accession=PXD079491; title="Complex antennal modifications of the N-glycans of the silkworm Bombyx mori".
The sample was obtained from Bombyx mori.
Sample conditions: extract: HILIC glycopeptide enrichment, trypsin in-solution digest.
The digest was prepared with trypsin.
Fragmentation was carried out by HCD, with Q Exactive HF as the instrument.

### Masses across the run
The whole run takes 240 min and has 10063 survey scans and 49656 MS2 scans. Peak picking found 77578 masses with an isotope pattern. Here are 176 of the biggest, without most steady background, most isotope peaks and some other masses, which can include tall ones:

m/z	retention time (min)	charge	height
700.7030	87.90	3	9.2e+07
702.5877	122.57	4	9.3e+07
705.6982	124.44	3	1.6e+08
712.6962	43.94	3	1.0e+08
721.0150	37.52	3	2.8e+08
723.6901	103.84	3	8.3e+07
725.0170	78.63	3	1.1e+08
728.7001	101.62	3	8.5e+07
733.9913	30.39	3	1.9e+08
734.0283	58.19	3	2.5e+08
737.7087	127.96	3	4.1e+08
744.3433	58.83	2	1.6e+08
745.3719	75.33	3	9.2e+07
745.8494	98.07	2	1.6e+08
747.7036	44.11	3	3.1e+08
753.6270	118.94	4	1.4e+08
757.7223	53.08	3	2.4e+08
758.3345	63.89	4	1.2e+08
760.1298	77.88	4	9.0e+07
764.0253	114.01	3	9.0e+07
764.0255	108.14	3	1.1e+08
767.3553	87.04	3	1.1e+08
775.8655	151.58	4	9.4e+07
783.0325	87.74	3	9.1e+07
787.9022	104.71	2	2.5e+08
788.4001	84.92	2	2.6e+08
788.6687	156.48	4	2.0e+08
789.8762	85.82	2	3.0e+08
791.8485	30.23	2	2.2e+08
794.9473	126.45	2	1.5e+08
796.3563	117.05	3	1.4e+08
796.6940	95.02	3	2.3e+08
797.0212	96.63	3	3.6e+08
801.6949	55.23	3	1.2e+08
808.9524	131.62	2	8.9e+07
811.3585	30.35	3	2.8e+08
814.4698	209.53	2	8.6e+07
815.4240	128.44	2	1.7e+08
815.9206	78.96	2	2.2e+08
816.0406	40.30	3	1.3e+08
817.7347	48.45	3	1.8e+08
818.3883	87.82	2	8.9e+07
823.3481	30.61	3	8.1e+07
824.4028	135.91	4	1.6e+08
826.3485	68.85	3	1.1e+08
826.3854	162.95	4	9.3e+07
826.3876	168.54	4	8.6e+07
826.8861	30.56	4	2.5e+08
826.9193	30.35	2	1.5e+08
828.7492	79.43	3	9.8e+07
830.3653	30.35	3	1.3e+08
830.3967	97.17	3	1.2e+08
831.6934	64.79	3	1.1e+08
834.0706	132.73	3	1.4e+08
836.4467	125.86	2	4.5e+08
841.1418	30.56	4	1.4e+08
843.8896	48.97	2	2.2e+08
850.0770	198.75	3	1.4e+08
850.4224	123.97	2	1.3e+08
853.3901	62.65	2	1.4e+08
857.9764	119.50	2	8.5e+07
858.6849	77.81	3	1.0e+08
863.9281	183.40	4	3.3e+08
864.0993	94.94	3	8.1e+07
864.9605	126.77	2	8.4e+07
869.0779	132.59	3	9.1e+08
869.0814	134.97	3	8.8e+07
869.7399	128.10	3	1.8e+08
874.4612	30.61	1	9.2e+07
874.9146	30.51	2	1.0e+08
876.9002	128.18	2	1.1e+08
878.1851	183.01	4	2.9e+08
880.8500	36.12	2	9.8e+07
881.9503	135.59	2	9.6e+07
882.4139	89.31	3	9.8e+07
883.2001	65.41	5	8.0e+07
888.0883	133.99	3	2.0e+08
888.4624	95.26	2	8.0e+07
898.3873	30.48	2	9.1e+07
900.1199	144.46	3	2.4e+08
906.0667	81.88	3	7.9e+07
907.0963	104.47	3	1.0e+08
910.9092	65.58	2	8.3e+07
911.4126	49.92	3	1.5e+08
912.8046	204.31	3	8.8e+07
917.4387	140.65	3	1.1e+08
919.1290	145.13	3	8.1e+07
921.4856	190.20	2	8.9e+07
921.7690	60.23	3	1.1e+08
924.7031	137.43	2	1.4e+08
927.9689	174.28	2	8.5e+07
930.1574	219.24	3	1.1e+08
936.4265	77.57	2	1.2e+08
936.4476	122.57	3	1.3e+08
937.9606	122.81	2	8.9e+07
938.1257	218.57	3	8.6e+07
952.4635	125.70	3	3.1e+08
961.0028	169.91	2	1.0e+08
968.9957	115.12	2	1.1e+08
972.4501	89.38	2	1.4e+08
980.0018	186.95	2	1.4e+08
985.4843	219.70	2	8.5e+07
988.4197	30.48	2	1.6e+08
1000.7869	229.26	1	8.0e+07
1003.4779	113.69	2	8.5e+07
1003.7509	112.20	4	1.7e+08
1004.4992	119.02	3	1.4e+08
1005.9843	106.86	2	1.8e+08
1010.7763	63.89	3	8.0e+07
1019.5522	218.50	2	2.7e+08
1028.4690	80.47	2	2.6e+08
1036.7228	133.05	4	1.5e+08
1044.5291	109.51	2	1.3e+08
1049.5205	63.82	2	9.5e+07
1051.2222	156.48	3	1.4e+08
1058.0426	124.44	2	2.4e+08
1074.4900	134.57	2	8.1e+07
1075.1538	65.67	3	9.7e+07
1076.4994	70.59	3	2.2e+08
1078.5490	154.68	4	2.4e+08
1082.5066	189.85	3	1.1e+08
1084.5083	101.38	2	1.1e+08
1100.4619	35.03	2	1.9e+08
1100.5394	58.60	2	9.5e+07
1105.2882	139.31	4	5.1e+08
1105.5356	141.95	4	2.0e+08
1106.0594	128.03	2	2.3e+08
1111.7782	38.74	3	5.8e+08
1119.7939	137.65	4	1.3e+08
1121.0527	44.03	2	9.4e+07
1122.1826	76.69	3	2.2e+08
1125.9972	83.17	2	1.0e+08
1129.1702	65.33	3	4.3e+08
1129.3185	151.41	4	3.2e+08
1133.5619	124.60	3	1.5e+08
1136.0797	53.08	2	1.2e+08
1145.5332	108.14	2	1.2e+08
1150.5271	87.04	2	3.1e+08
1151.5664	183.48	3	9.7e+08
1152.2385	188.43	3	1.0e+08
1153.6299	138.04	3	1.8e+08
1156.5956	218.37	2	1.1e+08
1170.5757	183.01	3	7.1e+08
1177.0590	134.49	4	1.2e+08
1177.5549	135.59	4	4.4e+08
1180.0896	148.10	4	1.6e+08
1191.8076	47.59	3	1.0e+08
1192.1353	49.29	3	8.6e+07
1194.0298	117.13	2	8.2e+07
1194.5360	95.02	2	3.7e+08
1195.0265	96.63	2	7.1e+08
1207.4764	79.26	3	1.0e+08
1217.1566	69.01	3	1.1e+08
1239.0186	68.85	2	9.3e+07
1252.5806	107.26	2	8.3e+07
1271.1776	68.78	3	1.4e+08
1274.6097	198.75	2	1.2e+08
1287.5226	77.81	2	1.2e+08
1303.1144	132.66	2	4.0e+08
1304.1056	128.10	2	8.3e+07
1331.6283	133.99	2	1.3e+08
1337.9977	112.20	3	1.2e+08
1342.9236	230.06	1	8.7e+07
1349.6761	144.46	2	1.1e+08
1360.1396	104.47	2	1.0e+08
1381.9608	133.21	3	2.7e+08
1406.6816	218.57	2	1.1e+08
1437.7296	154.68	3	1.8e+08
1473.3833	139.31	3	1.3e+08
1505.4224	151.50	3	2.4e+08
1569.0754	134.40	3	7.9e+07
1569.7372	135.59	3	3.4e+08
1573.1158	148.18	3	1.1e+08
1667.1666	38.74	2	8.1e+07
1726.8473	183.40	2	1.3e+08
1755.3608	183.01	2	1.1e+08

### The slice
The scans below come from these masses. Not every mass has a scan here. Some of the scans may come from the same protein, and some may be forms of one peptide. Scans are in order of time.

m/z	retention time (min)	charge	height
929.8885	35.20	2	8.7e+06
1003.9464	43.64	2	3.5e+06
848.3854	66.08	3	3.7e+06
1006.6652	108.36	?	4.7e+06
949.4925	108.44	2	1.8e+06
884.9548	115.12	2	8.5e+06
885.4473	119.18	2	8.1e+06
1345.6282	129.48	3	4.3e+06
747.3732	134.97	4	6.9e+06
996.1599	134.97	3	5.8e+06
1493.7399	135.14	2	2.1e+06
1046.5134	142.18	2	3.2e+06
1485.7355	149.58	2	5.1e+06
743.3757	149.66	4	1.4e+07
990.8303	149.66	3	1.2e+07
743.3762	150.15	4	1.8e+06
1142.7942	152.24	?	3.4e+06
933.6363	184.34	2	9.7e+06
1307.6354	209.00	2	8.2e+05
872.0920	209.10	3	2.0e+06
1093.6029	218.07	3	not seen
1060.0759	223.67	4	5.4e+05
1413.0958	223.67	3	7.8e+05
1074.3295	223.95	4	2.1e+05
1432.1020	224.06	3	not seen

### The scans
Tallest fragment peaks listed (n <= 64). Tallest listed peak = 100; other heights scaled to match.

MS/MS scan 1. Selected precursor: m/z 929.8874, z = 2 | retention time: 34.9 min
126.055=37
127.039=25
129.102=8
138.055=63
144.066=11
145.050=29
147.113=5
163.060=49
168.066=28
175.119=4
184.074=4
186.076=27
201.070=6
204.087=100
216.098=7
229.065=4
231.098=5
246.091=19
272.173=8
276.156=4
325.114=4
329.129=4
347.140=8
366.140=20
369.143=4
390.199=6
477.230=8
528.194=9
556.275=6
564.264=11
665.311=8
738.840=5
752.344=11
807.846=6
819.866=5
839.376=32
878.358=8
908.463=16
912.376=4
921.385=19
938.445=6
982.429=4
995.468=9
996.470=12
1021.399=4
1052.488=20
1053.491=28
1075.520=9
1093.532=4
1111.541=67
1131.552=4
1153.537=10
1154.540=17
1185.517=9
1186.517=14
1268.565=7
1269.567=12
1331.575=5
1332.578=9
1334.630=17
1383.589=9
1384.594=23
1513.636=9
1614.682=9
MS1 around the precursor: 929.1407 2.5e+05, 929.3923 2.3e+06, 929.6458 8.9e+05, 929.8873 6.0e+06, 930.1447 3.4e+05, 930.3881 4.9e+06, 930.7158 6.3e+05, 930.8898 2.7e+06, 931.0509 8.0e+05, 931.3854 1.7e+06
Possible peptides:
* MNTEDDTGGVSSTSSNEK | secure, 99%
Protein: protein-serine/threonine phosphatase (101741975, A0A8R2ANU5)
Peak labels: 839.376 [y(8)], 1052.488 [y(11)], 246.091 [b(2)], 752.344 [y(7)], 564.264 [y(5)], 1153.537 [y(12)], 1383.589 [y(14)], 995.468 [y(10)], 129.102 [y(1)-H2O], 665.311 [y(6)], 347.140 [b(3)], 477.230 [y(4)], 1268.565 [y(13)], 216.098 [int TGG], 938.445 [y(9)], 390.199 [y(3)], 147.113 [y(1)], 229.065 [b(2)-NH3], 329.129 [b(3)-H2O], 276.156 [y(2)]

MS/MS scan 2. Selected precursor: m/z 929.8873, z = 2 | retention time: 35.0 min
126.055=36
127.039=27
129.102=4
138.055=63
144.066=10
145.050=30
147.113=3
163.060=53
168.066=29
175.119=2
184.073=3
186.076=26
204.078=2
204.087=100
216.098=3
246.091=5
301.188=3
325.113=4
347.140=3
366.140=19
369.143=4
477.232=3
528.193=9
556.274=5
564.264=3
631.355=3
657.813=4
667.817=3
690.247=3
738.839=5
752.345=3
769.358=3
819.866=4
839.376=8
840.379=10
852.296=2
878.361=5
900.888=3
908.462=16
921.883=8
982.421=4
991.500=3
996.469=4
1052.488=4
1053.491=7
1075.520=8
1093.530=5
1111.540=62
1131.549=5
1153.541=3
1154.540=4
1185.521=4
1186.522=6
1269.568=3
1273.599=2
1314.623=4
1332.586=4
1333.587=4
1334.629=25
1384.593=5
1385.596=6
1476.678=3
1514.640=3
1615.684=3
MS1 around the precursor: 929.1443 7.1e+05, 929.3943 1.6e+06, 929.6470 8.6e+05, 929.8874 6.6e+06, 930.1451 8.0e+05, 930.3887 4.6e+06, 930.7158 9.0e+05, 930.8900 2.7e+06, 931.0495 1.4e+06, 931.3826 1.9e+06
Same precursor as scan 1 and at about the same time. Recurring here: that scan's b(3), y(1), y(4), y(5), y(7), y(8), y(11) and y(12).
Possible peptides:
* MNTEDDTGGVSSTSSNEK | probable, 90%
Protein: protein-serine/threonine phosphatase (101741975, A0A8R2ANU5)
Peak labels: 839.376 [y(8)], 246.091 [b(2)], 129.102 [y(1)-H2O], 1052.488 [y(11)], 564.264 [y(5)], 752.345 [y(7)], 1153.541 [y(12)], 147.113 [y(1)], 347.140 [b(3)], 477.232 [y(4)]

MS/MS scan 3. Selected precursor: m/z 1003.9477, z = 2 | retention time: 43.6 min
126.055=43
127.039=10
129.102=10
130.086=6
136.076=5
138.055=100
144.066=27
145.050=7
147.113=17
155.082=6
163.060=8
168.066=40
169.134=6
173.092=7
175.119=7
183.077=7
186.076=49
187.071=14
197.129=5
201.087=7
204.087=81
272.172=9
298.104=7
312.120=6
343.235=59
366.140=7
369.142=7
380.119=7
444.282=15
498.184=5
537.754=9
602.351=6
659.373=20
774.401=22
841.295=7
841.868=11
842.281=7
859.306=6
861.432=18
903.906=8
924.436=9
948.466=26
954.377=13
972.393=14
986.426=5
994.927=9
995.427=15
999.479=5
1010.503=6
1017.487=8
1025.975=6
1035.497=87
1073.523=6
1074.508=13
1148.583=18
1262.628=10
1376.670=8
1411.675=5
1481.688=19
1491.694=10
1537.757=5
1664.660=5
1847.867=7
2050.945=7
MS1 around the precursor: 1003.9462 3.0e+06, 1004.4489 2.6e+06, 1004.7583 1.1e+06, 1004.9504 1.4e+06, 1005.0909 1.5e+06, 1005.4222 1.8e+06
Possible peptides:
* EAEGEDNNISSSN[+0.9840]GSATPVK | secure, 99%
Protein: protein-serine/threonine phosphatase (101741975, A0A8R2ANU5)
Peak labels: 1035.497 [y(11)], 343.235 [y(3)], 948.466 [y(10)], 774.401 [y(8)], 659.373 [y(7)], 861.432 [y(9)], 1148.583 [y(12)], 147.113 [y(1)], 444.282 [y(4)], 995.427 [parent-NH3 2+], 187.071 [int EG], 972.393 [b(9)], 954.377 [b(9)-H2O], 1491.694 [y(15)], 129.102 [y(1)-H2O], 1262.628 [y(13)], 1376.670 [y(14)], 1017.487 [y(11)-H2O], 903.906 [y(18) 2+], 841.295 [b(8)-H2O], 183.077 [b(2)-H2O], 842.281 [b(8)-NH3], 201.087 [b(2)], 173.092 [a(2)], 369.142 [b(4)-H2O], 169.134 [int PV-CO], 312.120 [b(3)-H2O], 130.086 [y(1)-NH3], 859.306 [b(8)], 602.351 [y(6)], 498.184 [b(5)-H2O], 197.129 [int PV], 1664.660 [b(17)]

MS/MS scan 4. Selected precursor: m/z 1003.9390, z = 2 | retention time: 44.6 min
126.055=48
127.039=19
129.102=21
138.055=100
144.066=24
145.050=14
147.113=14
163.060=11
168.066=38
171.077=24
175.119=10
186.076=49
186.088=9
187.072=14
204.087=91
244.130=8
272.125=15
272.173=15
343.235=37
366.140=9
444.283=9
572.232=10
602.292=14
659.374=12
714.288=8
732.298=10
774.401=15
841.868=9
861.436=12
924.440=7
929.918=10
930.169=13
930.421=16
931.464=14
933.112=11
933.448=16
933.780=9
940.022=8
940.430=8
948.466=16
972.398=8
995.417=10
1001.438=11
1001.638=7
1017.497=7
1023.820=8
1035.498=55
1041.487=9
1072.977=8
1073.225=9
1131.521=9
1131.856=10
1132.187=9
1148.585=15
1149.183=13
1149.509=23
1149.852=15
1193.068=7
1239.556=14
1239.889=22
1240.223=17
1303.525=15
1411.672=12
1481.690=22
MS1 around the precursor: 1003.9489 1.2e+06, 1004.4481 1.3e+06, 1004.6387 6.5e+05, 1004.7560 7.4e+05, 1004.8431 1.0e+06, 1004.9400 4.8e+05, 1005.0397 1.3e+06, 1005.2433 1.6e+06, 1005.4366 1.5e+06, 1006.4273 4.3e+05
Same precursor as scan 3. Recurring here: that scan's y(3), y(4), y(7), y(8), y(9), y(10), y(11) and y(12).
Possible peptides:
* EAEGEDNNISSSN[+0.9840]GSATPVK | probable, 90%
Protein: protein-serine/threonine phosphatase (101741975, A0A8R2ANU5)
Peak labels: 1035.498 [y(11)], 343.235 [y(3)], 129.102 [y(1)-H2O], 948.466 [y(10)], 930.421 [y(19)-H2O 2+], 774.401 [y(8)], 1148.585 [y(12)], 147.113 [y(1)], 659.374 [y(7)], 861.436 [y(9)], 444.283 [y(4)], 972.398 [b(9)]

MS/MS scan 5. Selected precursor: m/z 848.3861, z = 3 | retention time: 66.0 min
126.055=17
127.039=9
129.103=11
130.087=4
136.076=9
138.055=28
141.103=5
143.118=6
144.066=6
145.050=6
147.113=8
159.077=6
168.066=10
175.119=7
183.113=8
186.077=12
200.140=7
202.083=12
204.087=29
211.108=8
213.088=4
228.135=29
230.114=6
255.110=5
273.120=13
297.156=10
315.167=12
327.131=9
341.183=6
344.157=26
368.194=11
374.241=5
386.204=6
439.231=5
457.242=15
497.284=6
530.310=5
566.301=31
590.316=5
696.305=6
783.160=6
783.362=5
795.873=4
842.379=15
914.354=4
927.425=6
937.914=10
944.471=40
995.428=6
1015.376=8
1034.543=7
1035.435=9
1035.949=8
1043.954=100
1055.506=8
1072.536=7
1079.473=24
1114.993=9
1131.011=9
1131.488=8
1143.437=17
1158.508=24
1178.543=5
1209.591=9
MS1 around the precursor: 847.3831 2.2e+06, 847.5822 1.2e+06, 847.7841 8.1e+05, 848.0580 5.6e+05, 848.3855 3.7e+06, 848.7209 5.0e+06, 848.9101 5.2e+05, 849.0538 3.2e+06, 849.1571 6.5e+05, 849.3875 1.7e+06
Possible peptides:
* INSAAPDSSDDNFHQPEQSENIK | secure, 99%
Protein: protein-serine/threonine phosphatase (101741975, A0A8R2ANU5)
Peak labels: 1043.954 [y(18) 2+], 944.471 [y(8)], 228.135 [b(2)], 344.157 [int NSAA], 1079.473 [y(19) 2+], 1158.508 [y(21) 2+], 842.379 [parent-H2O 3+], 457.242 [b(5)], 273.120 [int NSA], 202.083 [int NS], 315.167 [b(3)], 368.194 [b(4)-H2O], 129.103 [y(1)-H2O], 937.914 [y(16) 2+], 297.156 [b(3)-H2O], 1209.591 [y(10)], 1035.435 [y(18)-NH3 2+], 1114.993 [y(20) 2+], 147.113 [y(1)], 1055.506 [y(9)-NH3], 211.108 [b(2)-NH3], 200.140 [a(2)], 1072.536 [y(9)], 230.114 [int SAA], 159.077 [int SA], 995.428 [y(17) 2+], 386.204 [b(4)], 439.231 [b(5)-H2O], 374.241 [y(3)], 590.316 [y(5)], 255.110 [int NSA-H2O], 130.087 [y(1)-NH3], 213.088 [int PD]

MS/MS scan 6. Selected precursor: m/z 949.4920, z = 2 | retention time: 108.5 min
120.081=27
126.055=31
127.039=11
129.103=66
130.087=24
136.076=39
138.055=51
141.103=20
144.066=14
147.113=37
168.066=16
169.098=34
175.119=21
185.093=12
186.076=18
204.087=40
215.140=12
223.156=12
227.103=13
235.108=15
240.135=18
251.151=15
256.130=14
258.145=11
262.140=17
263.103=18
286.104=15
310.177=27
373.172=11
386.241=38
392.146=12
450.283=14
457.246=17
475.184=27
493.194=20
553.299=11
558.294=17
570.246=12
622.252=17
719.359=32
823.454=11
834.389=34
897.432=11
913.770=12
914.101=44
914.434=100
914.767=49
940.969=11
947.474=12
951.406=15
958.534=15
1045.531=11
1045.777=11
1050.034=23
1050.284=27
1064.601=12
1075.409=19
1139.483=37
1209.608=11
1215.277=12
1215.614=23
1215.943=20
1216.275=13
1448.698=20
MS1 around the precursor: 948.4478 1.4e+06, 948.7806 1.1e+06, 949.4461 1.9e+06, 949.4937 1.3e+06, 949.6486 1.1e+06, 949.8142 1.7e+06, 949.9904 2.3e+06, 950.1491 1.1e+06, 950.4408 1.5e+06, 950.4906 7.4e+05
Possible peptides:
* KAHIMEIQLN[+0.9840]GGTIEDK | probable, 90%
Protein: Ribosomal protein L3 (RpL3, Q5UAT8)
Peak labels: 129.103 [y(1)-H2O], 147.113 [y(1)], 834.389 [y(8)], 719.359 [y(7)], 130.087 [y(1)-NH3], 1448.698 [y(13)], 262.140 [y(2)], 450.283 [b(4)], 947.474 [y(9)], 1064.601 [b(9)], 940.969 [parent-NH3 2+], 373.172 [y(3)-H2O], 823.454 [b(7)]

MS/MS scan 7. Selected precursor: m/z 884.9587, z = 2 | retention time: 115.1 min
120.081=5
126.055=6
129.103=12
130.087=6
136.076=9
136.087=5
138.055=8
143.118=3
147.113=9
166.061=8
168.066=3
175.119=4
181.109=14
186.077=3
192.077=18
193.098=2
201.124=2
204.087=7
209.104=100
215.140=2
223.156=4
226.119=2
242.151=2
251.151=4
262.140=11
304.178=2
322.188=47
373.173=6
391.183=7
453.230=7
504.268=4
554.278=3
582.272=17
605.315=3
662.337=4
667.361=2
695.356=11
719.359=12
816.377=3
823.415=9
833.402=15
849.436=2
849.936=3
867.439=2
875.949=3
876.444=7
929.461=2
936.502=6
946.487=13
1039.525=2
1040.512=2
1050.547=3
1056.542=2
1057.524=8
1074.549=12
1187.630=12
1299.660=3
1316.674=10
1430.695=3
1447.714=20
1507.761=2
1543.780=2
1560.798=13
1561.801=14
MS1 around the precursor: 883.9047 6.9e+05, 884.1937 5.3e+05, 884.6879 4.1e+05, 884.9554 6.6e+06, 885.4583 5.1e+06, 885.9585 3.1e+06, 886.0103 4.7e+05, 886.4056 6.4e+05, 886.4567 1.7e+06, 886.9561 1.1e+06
Against scan 6, this peptide measures about 129.07 Da lighter. Recurring here: scan 6's y(1), y(2) and y(7).
Possible peptides:
* AHIMEIQLNGGTIEDK | secure, 99%
Protein: Ribosomal protein L3 (RpL3, Q5UAT8)
Peak labels: 209.104 [b(2)], 322.188 [b(3)], 1447.714 [y(13)], 582.272 [b(5)], 833.402 [y(8)], 181.109 [a(2)], 1561.801 [y(14) isotope], 1560.798 [y(14)], 946.487 [y(9)], 719.359 [y(7)], 1074.549 [y(10)], 129.103 [y(1)-H2O], 1187.630 [y(11)], 695.356 [b(6)], 262.140 [y(2)], 1316.674 [y(12)], 823.415 [b(7)], 147.113 [y(1)], 1057.524 [y(10)-NH3], 453.230 [b(4)], 876.444 [parent-NH3 2+], 391.183 [y(3)], 936.502 [b(8)], 373.173 [y(3)-H2O], 130.087 [y(1)-NH3], 504.268 [y(4)], 662.337 [y(6)], 251.151 [int HI], 223.156 [int HI-CO], 554.278 [a(5)], 1050.547 [b(9)], 849.936 [y(15) 2+ isotope], 875.949 [parent-H2O 2+], 605.315 [y(5)], 1430.695 [y(13)-NH3], 816.377 [y(8)-NH3], 849.436 [y(15) 2+], 667.361 [a(6)], 242.151 [int IQ], 1543.780 [y(14)-NH3], 304.178 [b(3)-H2O], 1056.542 [y(10)-H2O], 215.140 [int TI], 1507.761 [b(14)], 929.461 [y(9)-NH3]

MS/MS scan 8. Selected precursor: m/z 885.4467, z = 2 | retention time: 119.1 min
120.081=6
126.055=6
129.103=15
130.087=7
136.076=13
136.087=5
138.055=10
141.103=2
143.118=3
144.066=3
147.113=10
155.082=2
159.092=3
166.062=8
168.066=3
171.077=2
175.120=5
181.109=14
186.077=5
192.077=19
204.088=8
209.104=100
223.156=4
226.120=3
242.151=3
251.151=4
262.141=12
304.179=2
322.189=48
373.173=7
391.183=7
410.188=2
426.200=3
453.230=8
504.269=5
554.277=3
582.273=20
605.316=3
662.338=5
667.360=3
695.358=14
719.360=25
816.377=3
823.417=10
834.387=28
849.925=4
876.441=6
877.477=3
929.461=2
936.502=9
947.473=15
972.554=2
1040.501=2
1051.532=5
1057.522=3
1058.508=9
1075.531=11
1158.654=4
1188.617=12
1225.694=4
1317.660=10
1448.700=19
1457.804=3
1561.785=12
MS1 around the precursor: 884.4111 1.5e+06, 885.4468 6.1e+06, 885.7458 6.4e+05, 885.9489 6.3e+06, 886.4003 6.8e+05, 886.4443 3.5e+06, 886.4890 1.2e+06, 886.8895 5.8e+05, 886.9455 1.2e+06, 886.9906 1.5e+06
Against scan 7, this peptide measures about 0.98 Da heavier. The peaks in common include that scan's b(8), y(1), y(2), y(3), y(4), y(5), y(6) and y(7). Shifted by that mass: scan 7's b(9) to 1051.532, y(8) to 834.387, y(9) to 947.473, y(10) to 1075.531, y(11) to 1188.617.
Possible peptides:
* AHIMEIQLN[+0.9840]GGTIEDK | secure, 99%
Protein: Ribosomal protein L3 (RpL3, Q5UAT8)
Peak labels: 209.104 [b(2)], 322.189 [b(3)], 834.387 [y(8)], 719.360 [y(7)], 582.273 [b(5)], 1448.700 [y(13)], 129.103 [y(1)-H2O], 947.473 [y(9)], 181.109 [a(2)], 695.358 [b(6)], 1561.785 [y(14)], 1188.617 [y(11)], 262.141 [y(2)], 1075.531 [y(10)], 823.417 [b(7)], 147.113 [y(1)], 1317.660 [y(12)], 936.502 [b(8)], 1058.508 [y(10)-NH3], 453.230 [b(4)], 391.183 [y(3)], 373.173 [y(3)-H2O], 130.087 [y(1)-NH3], 876.441 [parent-H2O 2+], 1051.532 [b(9)], 504.269 [y(4)], 662.338 [y(6)], 223.156 [int HI-CO], 849.925 [y(15) 2+], 251.151 [int HI], 554.277 [a(5)], 1057.522 [y(10)-H2O], 667.360 [a(6)], 816.377 [y(8)-H2O], 605.316 [y(5)], 242.151 [int IQ], 304.179 [b(3)-H2O], 929.461 [y(9)-H2O]

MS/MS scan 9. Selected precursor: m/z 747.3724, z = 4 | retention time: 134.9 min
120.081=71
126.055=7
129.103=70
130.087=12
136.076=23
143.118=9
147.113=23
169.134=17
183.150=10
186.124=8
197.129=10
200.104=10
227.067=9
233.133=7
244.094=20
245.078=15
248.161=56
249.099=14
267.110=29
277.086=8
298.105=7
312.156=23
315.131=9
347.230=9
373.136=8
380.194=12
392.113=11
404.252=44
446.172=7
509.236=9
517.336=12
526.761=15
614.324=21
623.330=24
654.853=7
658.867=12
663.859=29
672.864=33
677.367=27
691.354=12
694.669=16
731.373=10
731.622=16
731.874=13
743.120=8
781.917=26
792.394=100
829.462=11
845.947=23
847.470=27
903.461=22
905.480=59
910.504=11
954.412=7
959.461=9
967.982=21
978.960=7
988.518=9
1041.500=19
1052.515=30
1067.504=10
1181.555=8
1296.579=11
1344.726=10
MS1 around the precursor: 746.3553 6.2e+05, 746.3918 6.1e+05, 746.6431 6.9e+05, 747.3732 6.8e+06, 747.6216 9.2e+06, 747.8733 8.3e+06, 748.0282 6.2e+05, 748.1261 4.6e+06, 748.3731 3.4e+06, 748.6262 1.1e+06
Possible peptides:
* EHLEKPIPVDSVFAQDEM[+15.9949]IDC[+57.0215]IGVTK | secure, 99%
Protein: Ribosomal protein L3 (RpL3, Q5UAT8)
Peak labels: 792.394 [y(7)], 120.081 [imm F], 129.103 [y(1)-H2O], 905.480 [y(8)], 248.161 [y(2)], 404.252 [y(4)], 672.864 [b(12) 2+], 1052.515 [y(9)], 663.859 [b(12)-H2O 2+], 267.110 [b(2)], 677.367 [y(6)], 847.470 [b(7)], 781.917 [b(14) 2+], 623.330 [b(11) 2+], 312.156 [int PVD], 845.947 [b(15) 2+], 147.113 [y(1)], 903.461 [b(16) 2+], 967.982 [b(17) 2+], 614.324 [b(11)-H2O 2+], 244.094 [int QD], 1041.500 [b(18) 2+], 169.134 [int PV-CO], 731.622 [parent-CH4SO 4+ isotope], 694.669 [b(18) 3+], 245.078 [int DE], 526.761 [y(9) 2+], 249.099 [b(2)-H2O], 731.874 [parent-CH4SO 4+ 2nd isotope], 130.087 [y(1)-NH3], 380.194 [b(3)], 517.336 [y(5)], 392.113 [int DEM[+15.9949]], 1296.579 [y(11)], 829.462 [b(7)-H2O], 197.129 [int PV], 731.373 [parent-CH4SO 4+], 200.104 [int AQ], 1344.726 [b(12)], 315.131 [int AQD], 347.230 [y(3)], 509.236 [b(4)], 227.067 [int DE-H2O], 988.518 [y(9)-CH4SO], 959.461 [b(17)-NH3 2+], 743.120 [parent-NH3 4+], 1181.555 [y(10)], 277.086 [int EM[+15.9949]], 373.136 [int QDE], 446.172 [int DC[+57.0215]IG]

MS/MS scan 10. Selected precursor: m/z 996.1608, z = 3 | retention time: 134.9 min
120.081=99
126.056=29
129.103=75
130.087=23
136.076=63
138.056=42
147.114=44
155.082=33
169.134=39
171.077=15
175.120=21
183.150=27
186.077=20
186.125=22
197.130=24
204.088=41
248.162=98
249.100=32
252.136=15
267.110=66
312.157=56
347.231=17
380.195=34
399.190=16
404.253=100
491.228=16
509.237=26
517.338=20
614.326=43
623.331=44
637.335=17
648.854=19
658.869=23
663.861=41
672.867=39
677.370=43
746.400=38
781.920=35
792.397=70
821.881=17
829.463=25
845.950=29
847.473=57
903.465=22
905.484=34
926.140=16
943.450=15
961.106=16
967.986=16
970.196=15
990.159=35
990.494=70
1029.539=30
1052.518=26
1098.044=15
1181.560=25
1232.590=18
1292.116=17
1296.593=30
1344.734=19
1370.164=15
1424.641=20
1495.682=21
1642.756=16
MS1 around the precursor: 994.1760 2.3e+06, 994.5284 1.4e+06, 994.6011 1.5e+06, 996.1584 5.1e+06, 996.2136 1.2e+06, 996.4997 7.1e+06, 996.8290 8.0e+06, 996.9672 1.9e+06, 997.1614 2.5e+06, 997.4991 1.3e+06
The same neutral mass as scan 9, at another charge and at about the same time. The peaks in common include that scan's y(4), y(5), y(6), y(7), y(8), y(9), y(10) and y(11).
Possible peptides:
* EHLEKPIPVDSVFAQDEM[+15.9949]IDC[+57.0215]IGVTK | secure, 99%
Protein: Ribosomal protein L3 (RpL3, Q5UAT8)
Peak labels: 404.253 [y(4)], 120.081 [imm F], 248.162 [y(2)], 129.103 [y(1)-H2O], 990.494 [parent-NH3 3+], 792.397 [y(7)], 267.110 [b(2)], 847.473 [b(7)], 312.157 [int PVD], 147.114 [y(1)], 623.331 [b(11) 2+], 677.370 [y(6)], 614.326 [b(11)-H2O 2+], 663.861 [b(12)-H2O 2+], 169.134 [int PV-CO], 672.867 [b(12) 2+], 746.400 [b(13) 2+], 990.159 [parent-H2O 3+], 781.920 [b(14) 2+], 905.484 [y(8)], 380.195 [b(3)], 249.100 [b(2)-H2O], 1296.593 [y(11)], 845.950 [b(15) 2+], 509.237 [b(4)], 1052.518 [y(9)], 829.463 [b(7)-H2O], 1181.560 [y(10)], 197.130 [int PV], 130.087 [y(1)-NH3], 903.465 [b(16) 2+], 1495.682 [y(13)], 517.338 [y(5)], 1424.641 [y(12)], 1344.734 [b(12)], 1232.590 [y(11)-CH4SO], 1292.116 [b(22) 2+], 347.231 [y(3)], 821.881 [y(14) 2+], 637.335 [b(5)], 399.190 [int PVDS], 967.986 [b(17) 2+], 491.228 [b(4)-H2O], 1642.756 [y(14)], 1098.044 [b(19) 2+], 1370.164 [b(24) 2+]

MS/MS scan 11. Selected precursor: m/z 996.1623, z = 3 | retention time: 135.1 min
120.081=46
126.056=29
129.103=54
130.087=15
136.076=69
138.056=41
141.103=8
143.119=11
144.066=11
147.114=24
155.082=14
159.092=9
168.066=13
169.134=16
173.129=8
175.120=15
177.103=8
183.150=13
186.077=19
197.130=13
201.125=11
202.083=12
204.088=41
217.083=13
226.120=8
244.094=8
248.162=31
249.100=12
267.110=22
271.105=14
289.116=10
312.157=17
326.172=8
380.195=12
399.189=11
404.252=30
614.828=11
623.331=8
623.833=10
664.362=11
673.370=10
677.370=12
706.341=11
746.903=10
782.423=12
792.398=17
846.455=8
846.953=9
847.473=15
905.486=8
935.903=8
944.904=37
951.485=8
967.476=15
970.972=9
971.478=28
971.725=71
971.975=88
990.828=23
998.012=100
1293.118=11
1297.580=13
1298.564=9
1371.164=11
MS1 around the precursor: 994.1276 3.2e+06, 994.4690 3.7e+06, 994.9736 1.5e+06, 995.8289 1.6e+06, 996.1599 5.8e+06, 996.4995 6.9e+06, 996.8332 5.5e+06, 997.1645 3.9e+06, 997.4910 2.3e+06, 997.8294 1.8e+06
Same precursor as scan 10 and at about the same time. Recurring here: scan 10's b(7), b(11) 2+, y(1), y(2), y(4), y(6), y(7) and y(8).
Possible peptides:
* EHLEKPIPVDSVFAQDEM[+15.9949]IDC[+57.0215]IGVTK | probable, 90%
Protein: Ribosomal protein L3 (RpL3, Q5UAT8)
Peak labels: 129.103 [y(1)-H2O], 120.081 [imm F], 248.162 [y(2)], 404.252 [y(4)], 147.114 [y(1)], 267.110 [b(2)], 792.398 [y(7)], 847.473 [b(7)], 130.087 [y(1)-NH3], 380.195 [b(3)], 249.100 [b(2)-H2O], 677.370 [y(6)], 623.833 [b(11) 2+ isotope], 623.331 [b(11) 2+], 905.486 [y(8)]

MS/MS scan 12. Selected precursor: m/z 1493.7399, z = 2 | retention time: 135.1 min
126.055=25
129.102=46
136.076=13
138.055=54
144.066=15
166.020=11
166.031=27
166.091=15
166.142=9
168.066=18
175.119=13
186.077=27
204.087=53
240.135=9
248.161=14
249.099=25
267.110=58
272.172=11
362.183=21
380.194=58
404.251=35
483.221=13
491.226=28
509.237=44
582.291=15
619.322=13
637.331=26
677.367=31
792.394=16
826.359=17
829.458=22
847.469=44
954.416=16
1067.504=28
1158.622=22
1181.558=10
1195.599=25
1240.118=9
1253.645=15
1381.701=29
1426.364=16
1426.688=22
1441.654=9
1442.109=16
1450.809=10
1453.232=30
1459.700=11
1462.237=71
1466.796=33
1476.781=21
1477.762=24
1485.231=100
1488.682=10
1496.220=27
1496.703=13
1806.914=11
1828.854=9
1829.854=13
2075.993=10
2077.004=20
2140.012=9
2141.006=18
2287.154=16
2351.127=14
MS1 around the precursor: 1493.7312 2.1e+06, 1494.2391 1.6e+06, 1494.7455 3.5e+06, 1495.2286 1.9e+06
The same neutral mass as scan 11, at another charge and at about the same time. Shared peaks include scan 11's b(2), b(3), b(7), y(2), y(4), y(6) and y(7).
Possible peptides:
* EHLEKPIPVDSVFAQDEM[+15.9949]IDC[+57.0215]IGVTK | probable, 90%
Protein: Ribosomal protein L3 (RpL3, Q5UAT8)
Peak labels: 1485.231 [parent-NH3 2+], 267.110 [b(2)], 380.194 [b(3)], 129.102 [y(1)-H2O], 847.469 [b(7)], 509.237 [b(4)], 404.251 [y(4)], 677.367 [y(6)], 491.226 [b(4)-H2O], 637.331 [b(5)], 249.099 [b(2)-H2O], 1158.622 [b(10)], 829.458 [b(7)-H2O], 362.183 [b(3)-H2O], 2077.004 [y(19)-CH4SO isotope], 2141.006 [y(19) isotope], 792.394 [y(7)], 248.161 [y(2)], 1829.854 [y(16) isotope], 619.322 [b(5)-H2O], 1181.558 [y(10)], 2075.993 [y(19)-CH4SO], 2140.012 [y(19)], 1828.854 [y(16)]

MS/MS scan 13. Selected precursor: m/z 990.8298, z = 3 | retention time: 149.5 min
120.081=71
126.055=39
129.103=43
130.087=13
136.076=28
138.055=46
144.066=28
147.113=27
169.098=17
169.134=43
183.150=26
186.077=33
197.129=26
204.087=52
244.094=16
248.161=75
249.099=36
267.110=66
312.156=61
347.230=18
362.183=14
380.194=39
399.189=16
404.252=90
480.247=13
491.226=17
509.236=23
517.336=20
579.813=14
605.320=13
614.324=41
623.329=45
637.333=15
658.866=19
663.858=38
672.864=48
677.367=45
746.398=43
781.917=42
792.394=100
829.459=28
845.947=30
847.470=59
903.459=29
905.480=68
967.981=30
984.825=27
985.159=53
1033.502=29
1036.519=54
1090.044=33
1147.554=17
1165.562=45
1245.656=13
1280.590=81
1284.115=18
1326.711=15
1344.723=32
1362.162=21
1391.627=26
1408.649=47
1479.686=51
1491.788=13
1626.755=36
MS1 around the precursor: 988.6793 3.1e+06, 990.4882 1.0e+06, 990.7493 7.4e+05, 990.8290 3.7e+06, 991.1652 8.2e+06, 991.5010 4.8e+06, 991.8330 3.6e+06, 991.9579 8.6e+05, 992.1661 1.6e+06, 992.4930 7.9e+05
Compared with scan 9, this peptide measures about 15.99 Da lighter. The peaks in common include that scan's y(1), y(2), y(3), y(4), y(5), y(6), y(7) and y(8). Moved by the same mass, divided by the ion's charge: scan 9's b(18) 2+ to 1033.502, y(9) to 1036.519, y(10) to 1165.562, y(11) to 1280.590.
Possible peptides:
* EHLEKPIPVDSVFAQDEMIDC[+57.0215]IGVTK | secure, 99%
Protein: Ribosomal protein L3 (RpL3, Q5UAT8)
Peak labels: 792.394 [y(7)], 404.252 [y(4)], 1280.590 [y(11)], 248.161 [y(2)], 120.081 [imm F], 905.480 [y(8)], 267.110 [b(2)], 312.156 [int PVD], 847.470 [b(7)], 1036.519 [y(9)], 985.159 [parent-NH3 3+], 1479.686 [y(13)], 672.864 [b(12) 2+], 1408.649 [y(12)], 677.367 [y(6)], 623.329 [b(11) 2+], 1165.562 [y(10)], 746.398 [b(13) 2+], 129.103 [y(1)-H2O], 169.134 [int PV-CO], 781.917 [b(14) 2+], 614.324 [b(11)-H2O 2+], 380.194 [b(3)], 663.858 [b(12)-H2O 2+], 1626.755 [y(14)], 249.099 [b(2)-H2O], 1090.044 [b(19) 2+], 1344.723 [b(12)], 967.981 [b(17) 2+], 845.947 [b(15) 2+], 903.459 [b(16) 2+], 1033.502 [b(18) 2+], 829.459 [b(7)-H2O], 147.113 [y(1)], 984.825 [parent-H2O 3+], 197.129 [int PV], 1391.627 [y(12)-NH3], 509.236 [b(4)], 1362.162 [b(24) 2+], 517.336 [y(5)], 1284.115 [b(22) 2+], 347.230 [y(3)], 1147.554 [b(20) 2+], 491.226 [b(4)-H2O], 399.189 [int PVDS], 244.094 [int QD], 1326.711 [b(12)-H2O], 637.333 [b(5)], 362.183 [b(3)-H2O], 579.813 [b(10) 2+], 130.087 [y(1)-NH3], 1245.656 [b(11)], 1491.788 [b(13)]

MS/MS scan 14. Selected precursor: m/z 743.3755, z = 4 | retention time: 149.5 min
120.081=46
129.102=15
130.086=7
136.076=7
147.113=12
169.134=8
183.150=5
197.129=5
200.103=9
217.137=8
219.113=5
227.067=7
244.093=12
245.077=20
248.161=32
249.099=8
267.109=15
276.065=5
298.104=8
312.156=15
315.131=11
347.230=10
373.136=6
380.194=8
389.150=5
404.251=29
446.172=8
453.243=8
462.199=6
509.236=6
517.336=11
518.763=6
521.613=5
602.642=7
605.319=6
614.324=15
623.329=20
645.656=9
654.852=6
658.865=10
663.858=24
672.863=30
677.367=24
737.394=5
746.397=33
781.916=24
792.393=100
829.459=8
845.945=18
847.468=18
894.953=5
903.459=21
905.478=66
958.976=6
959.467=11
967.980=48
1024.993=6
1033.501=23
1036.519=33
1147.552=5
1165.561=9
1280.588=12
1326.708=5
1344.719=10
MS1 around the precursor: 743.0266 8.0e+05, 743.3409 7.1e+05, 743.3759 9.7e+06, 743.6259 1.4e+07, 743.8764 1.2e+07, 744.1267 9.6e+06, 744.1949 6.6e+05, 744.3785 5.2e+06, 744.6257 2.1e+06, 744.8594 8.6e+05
The same neutral mass as scan 13, in a different charge state and at about the same time. Recurring here: that scan's y(4), y(5), y(6), y(7), y(8), y(9), y(10) and y(11).
Possible peptides:
* EHLEKPIPVDSVFAQDEMIDC[+57.0215]IGVTK | secure, 99%
Protein: Ribosomal protein L3 (RpL3, Q5UAT8)
Peak labels: 792.393 [y(7)], 905.478 [y(8)], 967.980 [b(17) 2+], 120.081 [imm F], 746.397 [b(13) 2+], 1036.519 [y(9)], 248.161 [y(2)], 672.863 [b(12) 2+], 404.251 [y(4)], 663.858 [b(12)-H2O 2+], 781.916 [b(14) 2+], 677.367 [y(6)], 1033.501 [b(18) 2+], 903.459 [b(16) 2+], 623.329 [b(11) 2+], 245.077 [int DE], 847.468 [b(7)], 845.945 [b(15) 2+], 267.109 [b(2)], 614.324 [b(11)-H2O 2+], 129.102 [y(1)-H2O], 312.156 [int PVD], 147.113 [y(1)], 244.093 [int QD], 1280.588 [y(11)], 959.467 [b(17)-NH3 2+], 517.336 [y(5)], 315.131 [int AQD], 1344.719 [b(12)], 347.230 [y(3)], 645.656 [b(17) 3+], 200.103 [int AQ], 1165.561 [y(10)], 380.194 [b(3)], 169.134 [int PV-CO], 249.099 [b(2)-H2O], 829.459 [b(7)-H2O], 446.172 [int DC[+57.0215]IG], 453.243 [y(8) 2+], 602.642 [b(16) 3+], 227.067 [int DE-H2O], 130.086 [y(1)-NH3], 509.236 [b(4)], 958.976 [b(17)-H2O 2+], 373.136 [int QDE], 462.199 [int FAQD], 518.763 [y(9) 2+], 1024.993 [b(18)-NH3 2+], 894.953 [b(16)-NH3 2+], 276.065 [int DC[+57.0215]], 737.394 [b(13)-H2O 2+], 197.129 [int PV], 521.613 [b(14) 3+], 389.150 [int IDC[+57.0215]], 1326.708 [b(12)-H2O], 1147.552 [b(20) 2+], 219.113 [int FA]

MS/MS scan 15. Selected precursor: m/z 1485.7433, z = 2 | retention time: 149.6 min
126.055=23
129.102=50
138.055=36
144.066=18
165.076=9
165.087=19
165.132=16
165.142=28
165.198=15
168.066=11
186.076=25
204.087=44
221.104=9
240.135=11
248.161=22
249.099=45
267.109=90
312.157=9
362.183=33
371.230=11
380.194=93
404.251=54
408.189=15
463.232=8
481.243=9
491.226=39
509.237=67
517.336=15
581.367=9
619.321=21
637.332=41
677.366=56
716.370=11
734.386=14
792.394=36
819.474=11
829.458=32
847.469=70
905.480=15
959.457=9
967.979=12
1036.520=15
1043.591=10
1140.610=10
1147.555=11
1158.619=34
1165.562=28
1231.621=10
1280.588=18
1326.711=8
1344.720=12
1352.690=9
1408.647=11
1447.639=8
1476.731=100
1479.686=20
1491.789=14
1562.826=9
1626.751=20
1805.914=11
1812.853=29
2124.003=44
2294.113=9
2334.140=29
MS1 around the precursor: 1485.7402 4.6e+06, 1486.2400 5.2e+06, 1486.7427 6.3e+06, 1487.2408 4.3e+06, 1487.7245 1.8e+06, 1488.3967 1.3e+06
The same neutral mass as scan 14, at another charge and at about the same time. The peaks in common include that scan's y(4), y(5), y(6), y(7), y(8), y(9), y(10) and y(11).
Possible peptides:
* EHLEKPIPVDSVFAQDEMIDC[+57.0215]IGVTK | secure, 99%
Protein: Ribosomal protein L3 (RpL3, Q5UAT8)
Peak labels: 1476.731 [parent-H2O 2+], 380.194 [b(3)], 267.109 [b(2)], 847.469 [b(7)], 509.237 [b(4)], 677.366 [y(6)], 404.251 [y(4)], 129.102 [y(1)-H2O], 249.099 [b(2)-H2O], 2124.003 [y(19)], 637.332 [b(5)], 491.226 [b(4)-H2O], 792.394 [y(7)], 1158.619 [b(10)], 362.183 [b(3)-H2O], 829.458 [b(7)-H2O], 2334.140 [y(21)], 1812.853 [y(16)], 1165.562 [y(10)], 248.161 [y(2)], 619.321 [b(5)-H2O], 1626.751 [y(14)], 1479.686 [y(13)], 1280.588 [y(11)], 517.336 [y(5)], 905.480 [y(8)], 1036.520 [y(9)], 734.386 [b(6)], 1491.789 [b(13)], 1344.720 [b(12)], 967.979 [b(17) 2+], 1805.914 [b(16)], 1408.647 [y(12)], 371.230 [int LEK], 716.370 [b(6)-H2O], 1147.555 [b(20) 2+], 819.474 [a(7)], 1231.621 [y(22) 2+], 1043.591 [b(9)], 1140.610 [b(10)-H2O], 1562.826 [b(14)], 1352.690 [y(24) 2+], 312.157 [int PVD], 481.243 [a(4)], 2294.113 [b(20)], 1326.711 [b(12)-H2O]

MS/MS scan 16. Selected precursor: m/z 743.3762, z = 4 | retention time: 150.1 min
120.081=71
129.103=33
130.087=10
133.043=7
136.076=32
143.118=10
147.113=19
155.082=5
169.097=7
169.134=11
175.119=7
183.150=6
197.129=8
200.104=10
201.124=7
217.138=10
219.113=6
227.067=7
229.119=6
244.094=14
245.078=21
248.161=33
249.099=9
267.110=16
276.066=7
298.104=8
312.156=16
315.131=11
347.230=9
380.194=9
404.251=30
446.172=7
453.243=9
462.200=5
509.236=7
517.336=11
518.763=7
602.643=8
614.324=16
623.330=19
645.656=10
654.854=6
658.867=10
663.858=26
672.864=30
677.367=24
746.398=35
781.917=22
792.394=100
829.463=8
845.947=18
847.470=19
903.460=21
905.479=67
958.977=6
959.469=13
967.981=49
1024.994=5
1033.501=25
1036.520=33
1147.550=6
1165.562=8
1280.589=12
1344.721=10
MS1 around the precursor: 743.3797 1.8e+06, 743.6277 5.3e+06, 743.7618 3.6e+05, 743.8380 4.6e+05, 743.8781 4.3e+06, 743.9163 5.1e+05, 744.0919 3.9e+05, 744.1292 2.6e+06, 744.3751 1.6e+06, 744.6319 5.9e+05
Same precursor as scan 14. Recurring here: that scan's y(6), y(7), y(8), y(8) 2+, y(9), y(9) 2+, y(10) and y(11).
Possible peptides:
* EHLEKPIPVDSVFAQDEMIDC[+57.0215]IGVTK | secure, 99%
Protein: Ribosomal protein L3 (RpL3, Q5UAT8)
Peak labels: 792.394 [y(7)], 120.081 [imm F], 905.479 [y(8)], 967.981 [b(17) 2+], 746.398 [b(13) 2+], 129.103 [y(1)-H2O], 248.161 [y(2)], 1036.520 [y(9)], 404.251 [y(4)], 672.864 [b(12) 2+], 663.858 [b(12)-H2O 2+], 1033.501 [b(18) 2+], 677.367 [y(6)], 781.917 [b(14) 2+], 245.078 [int DE], 903.460 [b(16) 2+], 147.113 [y(1)], 623.330 [b(11) 2+], 847.470 [b(7)], 845.947 [b(15) 2+], 614.324 [b(11)-H2O 2+], 267.110 [b(2)], 312.156 [int PVD], 244.094 [int QD], 959.469 [b(17)-NH3 2+], 1280.589 [y(11)], 517.336 [y(5)], 169.134 [int PV-CO], 315.131 [int AQD], 1344.721 [b(12)], 130.087 [y(1)-NH3], 645.656 [b(17) 3+], 200.104 [int AQ], 347.230 [y(3)], 453.243 [y(8) 2+], 380.194 [b(3)], 249.099 [b(2)-H2O], 197.129 [int PV], 829.463 [b(7)-H2O], 1165.562 [y(10)], 602.643 [b(16) 3+], 518.763 [y(9) 2+], 446.172 [int DC[+57.0215]IG], 201.124 [int VT], 227.067 [int DE-H2O], 276.066 [int DC[+57.0215]], 133.043 [imm C(cam)], 509.236 [b(4)], 229.119 [int ID], 958.977 [b(17)-H2O 2+], 219.113 [int FA], 1147.550 [b(20) 2+], 1024.994 [b(18)-NH3 2+], 462.200 [int FAQD]

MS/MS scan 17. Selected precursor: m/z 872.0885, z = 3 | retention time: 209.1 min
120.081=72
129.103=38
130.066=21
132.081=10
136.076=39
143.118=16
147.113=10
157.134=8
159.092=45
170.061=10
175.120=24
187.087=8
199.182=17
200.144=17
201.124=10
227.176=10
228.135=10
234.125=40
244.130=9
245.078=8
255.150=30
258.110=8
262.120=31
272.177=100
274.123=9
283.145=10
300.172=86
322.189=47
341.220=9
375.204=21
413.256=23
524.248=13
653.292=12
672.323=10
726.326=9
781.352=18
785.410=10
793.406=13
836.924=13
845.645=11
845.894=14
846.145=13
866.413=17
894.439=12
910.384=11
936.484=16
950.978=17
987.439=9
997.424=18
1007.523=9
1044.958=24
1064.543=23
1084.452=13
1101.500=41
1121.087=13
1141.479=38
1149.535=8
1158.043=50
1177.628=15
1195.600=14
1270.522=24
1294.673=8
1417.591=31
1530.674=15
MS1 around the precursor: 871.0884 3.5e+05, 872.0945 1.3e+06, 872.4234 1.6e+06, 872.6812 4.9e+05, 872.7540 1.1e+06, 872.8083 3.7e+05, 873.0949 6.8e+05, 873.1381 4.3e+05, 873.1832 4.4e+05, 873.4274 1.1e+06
Possible peptides:
* WLIIDEADKLFEGSSEQESDFR | secure, 99%
Protein: Probable ATP-dependent RNA helicase DDX52 (A0A8R2ARM0)
Peak labels: 272.177 [a(2)], 300.172 [b(2)], 120.081 [imm F], 1158.043 [y(20) 2+], 322.189 [y(2)], 159.092 [imm W], 1101.500 [y(19) 2+], 1141.479 [y(10)], 1417.591 [y(12)], 1270.522 [y(11)], 175.120 [y(1)], 1044.958 [y(18) 2+], 413.256 [b(3)], 781.352 [y(6)], 997.424 [y(8)], 199.182 [int LI-CO], 866.413 [parent-NH3 3+], 1530.674 [y(13)], 524.248 [y(4)], 1084.452 [y(9)], 653.292 [y(5)], 227.176 [int LI], 987.439 [y(17) 2+], 244.130 [int DK], 258.110 [int EQ], 245.078 [int DE], 1149.535 [y(20)-NH3 2+]

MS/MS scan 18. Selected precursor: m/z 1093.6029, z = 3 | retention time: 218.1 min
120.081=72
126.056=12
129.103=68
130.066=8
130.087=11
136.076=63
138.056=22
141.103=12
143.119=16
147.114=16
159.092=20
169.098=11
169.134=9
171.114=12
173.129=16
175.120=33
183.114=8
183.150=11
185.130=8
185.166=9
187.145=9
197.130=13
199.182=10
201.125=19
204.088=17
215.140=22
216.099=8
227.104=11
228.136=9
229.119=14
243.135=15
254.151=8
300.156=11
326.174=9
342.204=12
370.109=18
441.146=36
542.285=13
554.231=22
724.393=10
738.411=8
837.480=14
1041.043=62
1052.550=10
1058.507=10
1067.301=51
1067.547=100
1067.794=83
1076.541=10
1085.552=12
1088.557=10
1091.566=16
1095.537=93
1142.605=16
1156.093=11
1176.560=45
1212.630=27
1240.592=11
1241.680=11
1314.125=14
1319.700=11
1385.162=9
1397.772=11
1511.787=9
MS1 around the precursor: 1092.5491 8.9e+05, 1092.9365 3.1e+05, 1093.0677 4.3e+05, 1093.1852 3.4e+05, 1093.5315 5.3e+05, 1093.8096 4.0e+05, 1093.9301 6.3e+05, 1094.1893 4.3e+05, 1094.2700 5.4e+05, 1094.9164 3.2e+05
Possible peptides:
* EIVEAVTIIETPPMVC[+57.0215]VGVVGYIETPHGLR | probable, 90%
Protein: Ribosomal protein L3 (RpL3, Q5UAT8)
Peak labels: 136.076 [imm Y], 1041.043 [y(19) 2+], 175.120 [y(1)], 1212.630 [y(22) 2+], 215.140 [a(2)], 1142.605 [y(10)], 1091.566 [y(20) 2+], 243.135 [b(2)], 837.480 [b(8)-H2O], 542.285 [b(5)], 342.204 [b(3)], 1397.772 [y(13)], 1241.680 [y(11)], 300.156 [int VEA], 1319.700 [y(24) 2+], 1156.093 [y(21) 2+], 724.393 [b(7)-H2O]

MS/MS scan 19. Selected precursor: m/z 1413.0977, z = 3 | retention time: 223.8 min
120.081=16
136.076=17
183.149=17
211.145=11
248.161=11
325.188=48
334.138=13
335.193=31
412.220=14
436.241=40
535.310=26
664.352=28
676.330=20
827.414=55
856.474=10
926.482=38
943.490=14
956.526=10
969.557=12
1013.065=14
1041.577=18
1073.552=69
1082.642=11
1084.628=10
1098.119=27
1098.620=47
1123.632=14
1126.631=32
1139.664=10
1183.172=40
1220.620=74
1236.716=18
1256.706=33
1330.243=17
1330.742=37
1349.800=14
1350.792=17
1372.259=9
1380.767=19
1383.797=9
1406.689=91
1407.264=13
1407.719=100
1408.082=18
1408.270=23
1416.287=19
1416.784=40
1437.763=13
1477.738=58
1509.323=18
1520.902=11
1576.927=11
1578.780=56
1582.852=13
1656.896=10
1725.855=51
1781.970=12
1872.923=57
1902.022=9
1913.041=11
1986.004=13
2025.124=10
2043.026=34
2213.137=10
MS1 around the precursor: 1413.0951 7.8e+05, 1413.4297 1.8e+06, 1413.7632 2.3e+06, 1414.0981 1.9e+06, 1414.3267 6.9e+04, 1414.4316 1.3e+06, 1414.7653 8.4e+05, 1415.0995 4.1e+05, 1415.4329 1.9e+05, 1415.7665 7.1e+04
Possible peptides:
* YTSPINPAVFPHLTFLLLGIGIFFTAWFFVYEVTSTK | secure, 99%
Protein: Dolichyl-diphosphooligosaccharide-protein glycosyltransferase subunit TMEM258 (A0A8R2LUY7)
Peak labels: 1406.689 [y(11)], 1220.620 [y(10)], 1073.552 [y(9)], 1477.738 [y(12)], 1872.923 [y(15)], 1578.780 [y(13)], 827.414 [y(7)], 1725.855 [y(14)], 325.188 [int PIN], 1098.620 [b(20) 2+ isotope], 1183.172 [b(22) 2+], 436.241 [y(4)], 1416.784 [b(26) 2+ isotope], 926.482 [y(8)], 1330.742 [b(24) 2+ isotope], 2043.026 [y(17)], 1256.706 [b(23) 2+], 1126.631 [b(21) 2+], 335.193 [y(3)], 664.352 [y(6)], 1098.119 [b(20) 2+], 535.310 [y(5)], 676.330 [b(6)], 1416.287 [b(26) 2+], 1380.767 [b(25) 2+], 1041.577 [b(19) 2+], 1509.323 [b(27) 2+], 136.076 [imm Y], 1330.243 [b(24) 2+], 183.149 [int PI-CO], 120.081 [imm F], 1013.065 [b(18) 2+], 943.490 [b(9)], 412.220 [int SPIN], 1437.763 [b(13)], 1986.004 [y(16)], 334.138 [b(3)-H2O], 1582.852 [b(28) 2+], 211.145 [int PI], 248.161 [y(2)], 956.526 [b(17) 2+], 2213.137 [y(19)], 2025.124 [b(18)], 1372.259 [b(25)-NH3 2+]

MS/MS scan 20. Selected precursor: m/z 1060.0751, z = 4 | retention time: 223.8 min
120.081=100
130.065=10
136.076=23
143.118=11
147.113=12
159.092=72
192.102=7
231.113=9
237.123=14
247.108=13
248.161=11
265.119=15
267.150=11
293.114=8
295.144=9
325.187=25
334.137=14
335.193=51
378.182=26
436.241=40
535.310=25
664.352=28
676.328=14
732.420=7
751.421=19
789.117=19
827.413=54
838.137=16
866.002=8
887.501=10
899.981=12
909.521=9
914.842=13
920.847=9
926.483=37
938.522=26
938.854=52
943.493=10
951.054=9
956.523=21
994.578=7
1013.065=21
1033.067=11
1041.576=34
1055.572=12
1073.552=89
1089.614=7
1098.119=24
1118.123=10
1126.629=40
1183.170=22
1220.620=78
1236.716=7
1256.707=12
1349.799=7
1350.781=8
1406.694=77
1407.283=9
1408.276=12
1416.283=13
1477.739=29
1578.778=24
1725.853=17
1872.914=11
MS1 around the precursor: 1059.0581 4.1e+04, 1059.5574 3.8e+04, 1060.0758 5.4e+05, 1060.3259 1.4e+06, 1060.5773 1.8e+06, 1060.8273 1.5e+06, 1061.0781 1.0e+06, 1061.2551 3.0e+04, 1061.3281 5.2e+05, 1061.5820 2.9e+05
Same neutral mass as scan 19, in a different charge state and at about the same time. Shared peaks include scan 19's y(8), y(9), y(10), y(11), y(12), y(13), y(14) and y(15).
Possible peptides:
* YTSPINPAVFPHLTFLLLGIGIFFTAWFFVYEVTSTK | secure, 99%
Protein: Dolichyl-diphosphooligosaccharide-protein glycosyltransferase subunit TMEM258 (A0A8R2LUY7)
Peak labels: 120.081 [imm F], 1073.552 [y(9)], 1220.620 [y(10)], 1406.694 [y(11)], 827.413 [y(7)], 335.193 [y(3)], 436.241 [y(4)], 1126.629 [b(21) 2+], 926.483 [y(8)], 1041.576 [b(19) 2+], 1477.739 [y(12)], 664.352 [y(6)], 535.310 [y(5)], 325.187 [int PIN], 1578.778 [y(13)], 1098.119 [b(20) 2+], 136.076 [imm Y], 1183.170 [b(22) 2+], 956.523 [b(17) 2+], 1013.065 [b(18) 2+], 1725.853 [y(14)], 265.119 [b(2)], 237.123 [a(2)], 676.328 [b(6)], 334.137 [b(3)-H2O], 1416.283 [b(26) 2+], 247.108 [b(2)-H2O], 899.981 [b(16) 2+], 1256.707 [b(23) 2+], 1055.572 [parent-H2O 4+], 147.113 [y(1)], 248.161 [y(2)], 1872.914 [y(15)], 267.150 [int FF-CO], 1033.067 [b(19)-NH3 2+], 1118.123 [b(21)-NH3 2+], 943.493 [b(9)], 295.144 [int FF], 1407.283 [b(26)-H2O 2+], 293.114 [int YE], 1089.614 [b(20)-NH3 2+]

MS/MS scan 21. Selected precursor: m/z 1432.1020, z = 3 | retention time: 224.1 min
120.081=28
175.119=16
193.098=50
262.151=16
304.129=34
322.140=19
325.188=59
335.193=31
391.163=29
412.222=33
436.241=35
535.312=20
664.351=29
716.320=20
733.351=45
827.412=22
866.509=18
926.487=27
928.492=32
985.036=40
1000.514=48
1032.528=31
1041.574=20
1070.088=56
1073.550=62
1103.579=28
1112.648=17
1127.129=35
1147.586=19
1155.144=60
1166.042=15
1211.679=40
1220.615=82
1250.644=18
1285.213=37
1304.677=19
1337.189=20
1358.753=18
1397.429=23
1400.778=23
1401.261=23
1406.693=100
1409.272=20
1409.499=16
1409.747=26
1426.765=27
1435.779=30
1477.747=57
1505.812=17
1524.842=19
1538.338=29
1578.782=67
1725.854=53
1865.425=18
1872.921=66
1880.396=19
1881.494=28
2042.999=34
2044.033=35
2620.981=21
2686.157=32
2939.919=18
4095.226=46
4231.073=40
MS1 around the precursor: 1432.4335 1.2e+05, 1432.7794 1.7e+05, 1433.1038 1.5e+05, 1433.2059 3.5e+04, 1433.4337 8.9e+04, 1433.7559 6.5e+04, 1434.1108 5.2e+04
Possible peptides: no confident match

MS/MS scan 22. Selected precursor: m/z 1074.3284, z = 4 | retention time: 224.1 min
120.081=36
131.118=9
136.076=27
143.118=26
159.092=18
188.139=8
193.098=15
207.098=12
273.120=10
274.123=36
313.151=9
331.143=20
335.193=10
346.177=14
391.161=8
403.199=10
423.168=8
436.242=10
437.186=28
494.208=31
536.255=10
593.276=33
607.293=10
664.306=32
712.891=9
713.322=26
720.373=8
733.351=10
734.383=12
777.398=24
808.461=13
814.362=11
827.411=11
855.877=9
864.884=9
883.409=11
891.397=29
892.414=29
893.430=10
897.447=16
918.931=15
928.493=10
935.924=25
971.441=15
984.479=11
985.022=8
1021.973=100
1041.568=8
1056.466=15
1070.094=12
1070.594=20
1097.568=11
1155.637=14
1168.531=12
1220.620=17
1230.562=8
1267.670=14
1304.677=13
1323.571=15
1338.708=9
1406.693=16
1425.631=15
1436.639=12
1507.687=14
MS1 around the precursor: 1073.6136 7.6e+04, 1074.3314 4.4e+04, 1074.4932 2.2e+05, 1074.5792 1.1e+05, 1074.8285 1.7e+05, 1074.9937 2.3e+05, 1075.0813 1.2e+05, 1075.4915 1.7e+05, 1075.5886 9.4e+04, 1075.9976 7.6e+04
Possible peptides:
* [+57.0215]-YTSPINPAVFPHLTFLLLGIGIFFTAWFFVYEVTSTK | outside chance, 35%
Protein: Dolichyl-diphosphooligosaccharide-protein glycosyltransferase subunit TMEM258 (A0A8R2LUY7), if the peptide is right
Peak labels: 120.081 [imm F], 136.076 [imm Y], 1070.594 [b(19) 2+ isotope], 159.092 [y(3)-H2O 2+], 1220.620 [y(10)], 1406.693 [y(11)], 193.098 [a(1)], 1267.670 [y(22)-H2O 2+], 1155.637 [y(30) 3+], 1070.094 [b(19) 2+], 827.411 [y(7)], 335.193 [y(3)], 436.242 [y(4)], 733.351 [b(6)], 928.493 [b(16) 2+], 391.161 [b(3)-H2O], 1041.568 [b(18) 2+], 985.022 [b(17) 2+]

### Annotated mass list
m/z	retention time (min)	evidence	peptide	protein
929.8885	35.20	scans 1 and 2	MNTEDDTGGVSSTSSNEK	protein-serine/threonine phosphatase (A0A8R2ANU5)
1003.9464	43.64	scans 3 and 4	EAEGEDNNISSSN[+0.9840]GSATPVK	protein-serine/threonine phosphatase (A0A8R2ANU5)
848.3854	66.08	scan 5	INSAAPDSSDDNFHQPEQSENIK	protein-serine/threonine phosphatase (A0A8R2ANU5)
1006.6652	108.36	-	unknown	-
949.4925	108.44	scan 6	KAHIMEIQLN[+0.9840]GGTIEDK	RpL3
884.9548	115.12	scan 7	AHIMEIQLNGGTIEDK	RpL3
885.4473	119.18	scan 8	AHIMEIQLN[+0.9840]GGTIEDK	RpL3
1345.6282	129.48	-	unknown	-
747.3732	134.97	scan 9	EHLEKPIPVDSVFAQDEM[+15.9949]IDC[+57.0215]IGVTK	RpL3
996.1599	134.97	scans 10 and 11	EHLEKPIPVDSVFAQDEM[+15.9949]IDC[+57.0215]IGVTK	RpL3
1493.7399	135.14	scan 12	EHLEKPIPVDSVFAQDEM[+15.9949]IDC[+57.0215]IGVTK	RpL3
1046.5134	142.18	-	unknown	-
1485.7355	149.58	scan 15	EHLEKPIPVDSVFAQDEMIDC[+57.0215]IGVTK	RpL3
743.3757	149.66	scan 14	EHLEKPIPVDSVFAQDEMIDC[+57.0215]IGVTK	RpL3
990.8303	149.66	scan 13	EHLEKPIPVDSVFAQDEMIDC[+57.0215]IGVTK	RpL3
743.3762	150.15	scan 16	EHLEKPIPVDSVFAQDEMIDC[+57.0215]IGVTK	RpL3
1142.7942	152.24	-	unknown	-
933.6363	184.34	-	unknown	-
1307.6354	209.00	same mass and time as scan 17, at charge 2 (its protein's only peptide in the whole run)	WLIIDEADKLFEGSSEQESDFR	Probable ATP-dependent RNA helicase DDX52 (A0A8R2ARM0) (rests on one peptide)
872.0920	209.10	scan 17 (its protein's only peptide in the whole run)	WLIIDEADKLFEGSSEQESDFR	Probable ATP-dependent RNA helicase DDX52 (A0A8R2ARM0) (rests on one peptide)
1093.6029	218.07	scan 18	EIVEAVTIIETPPMVC[+57.0215]VGVVGYIETPHGLR	RpL3
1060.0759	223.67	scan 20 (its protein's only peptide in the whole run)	YTSPINPAVFPHLTFLLLGIGIFFTAWFFVYEVTSTK	Dolichyl-diphosphooligosaccharide-protein glycosyltransferase subunit TMEM258 (A0A8R2LUY7) (rests on one peptide)
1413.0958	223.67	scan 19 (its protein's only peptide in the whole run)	YTSPINPAVFPHLTFLLLGIGIFFTAWFFVYEVTSTK	Dolichyl-diphosphooligosaccharide-protein glycosyltransferase subunit TMEM258 (A0A8R2LUY7) (rests on one peptide)
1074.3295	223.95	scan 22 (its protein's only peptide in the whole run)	[+57.0215]-YTSPINPAVFPHLTFLLLGIGIFFTAWFFVYEVTSTK (only a guess)	Dolichyl-diphosphooligosaccharide-protein glycosyltransferase subunit TMEM258 (A0A8R2LUY7), if the peptide is right (rests on one peptide)
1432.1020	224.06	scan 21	unknown	-

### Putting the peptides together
- Scans 1, 2, 3, 4 and 5: 3 peptides of protein-serine/threonine phosphatase (101741975, A0A8R2ANU5). These scans cover residues 227-244, 272-294 and 316-335 of its 673 residues.
- Scans 6, 7, 8, 9, 10, 11, 12, 13, 14, 15, 16 and 18: 4 peptides of Ribosomal protein L3 (RpL3, Q5UAT8). These scans cover residues 71-100, 177-193 and 199-224 of its 413 residues.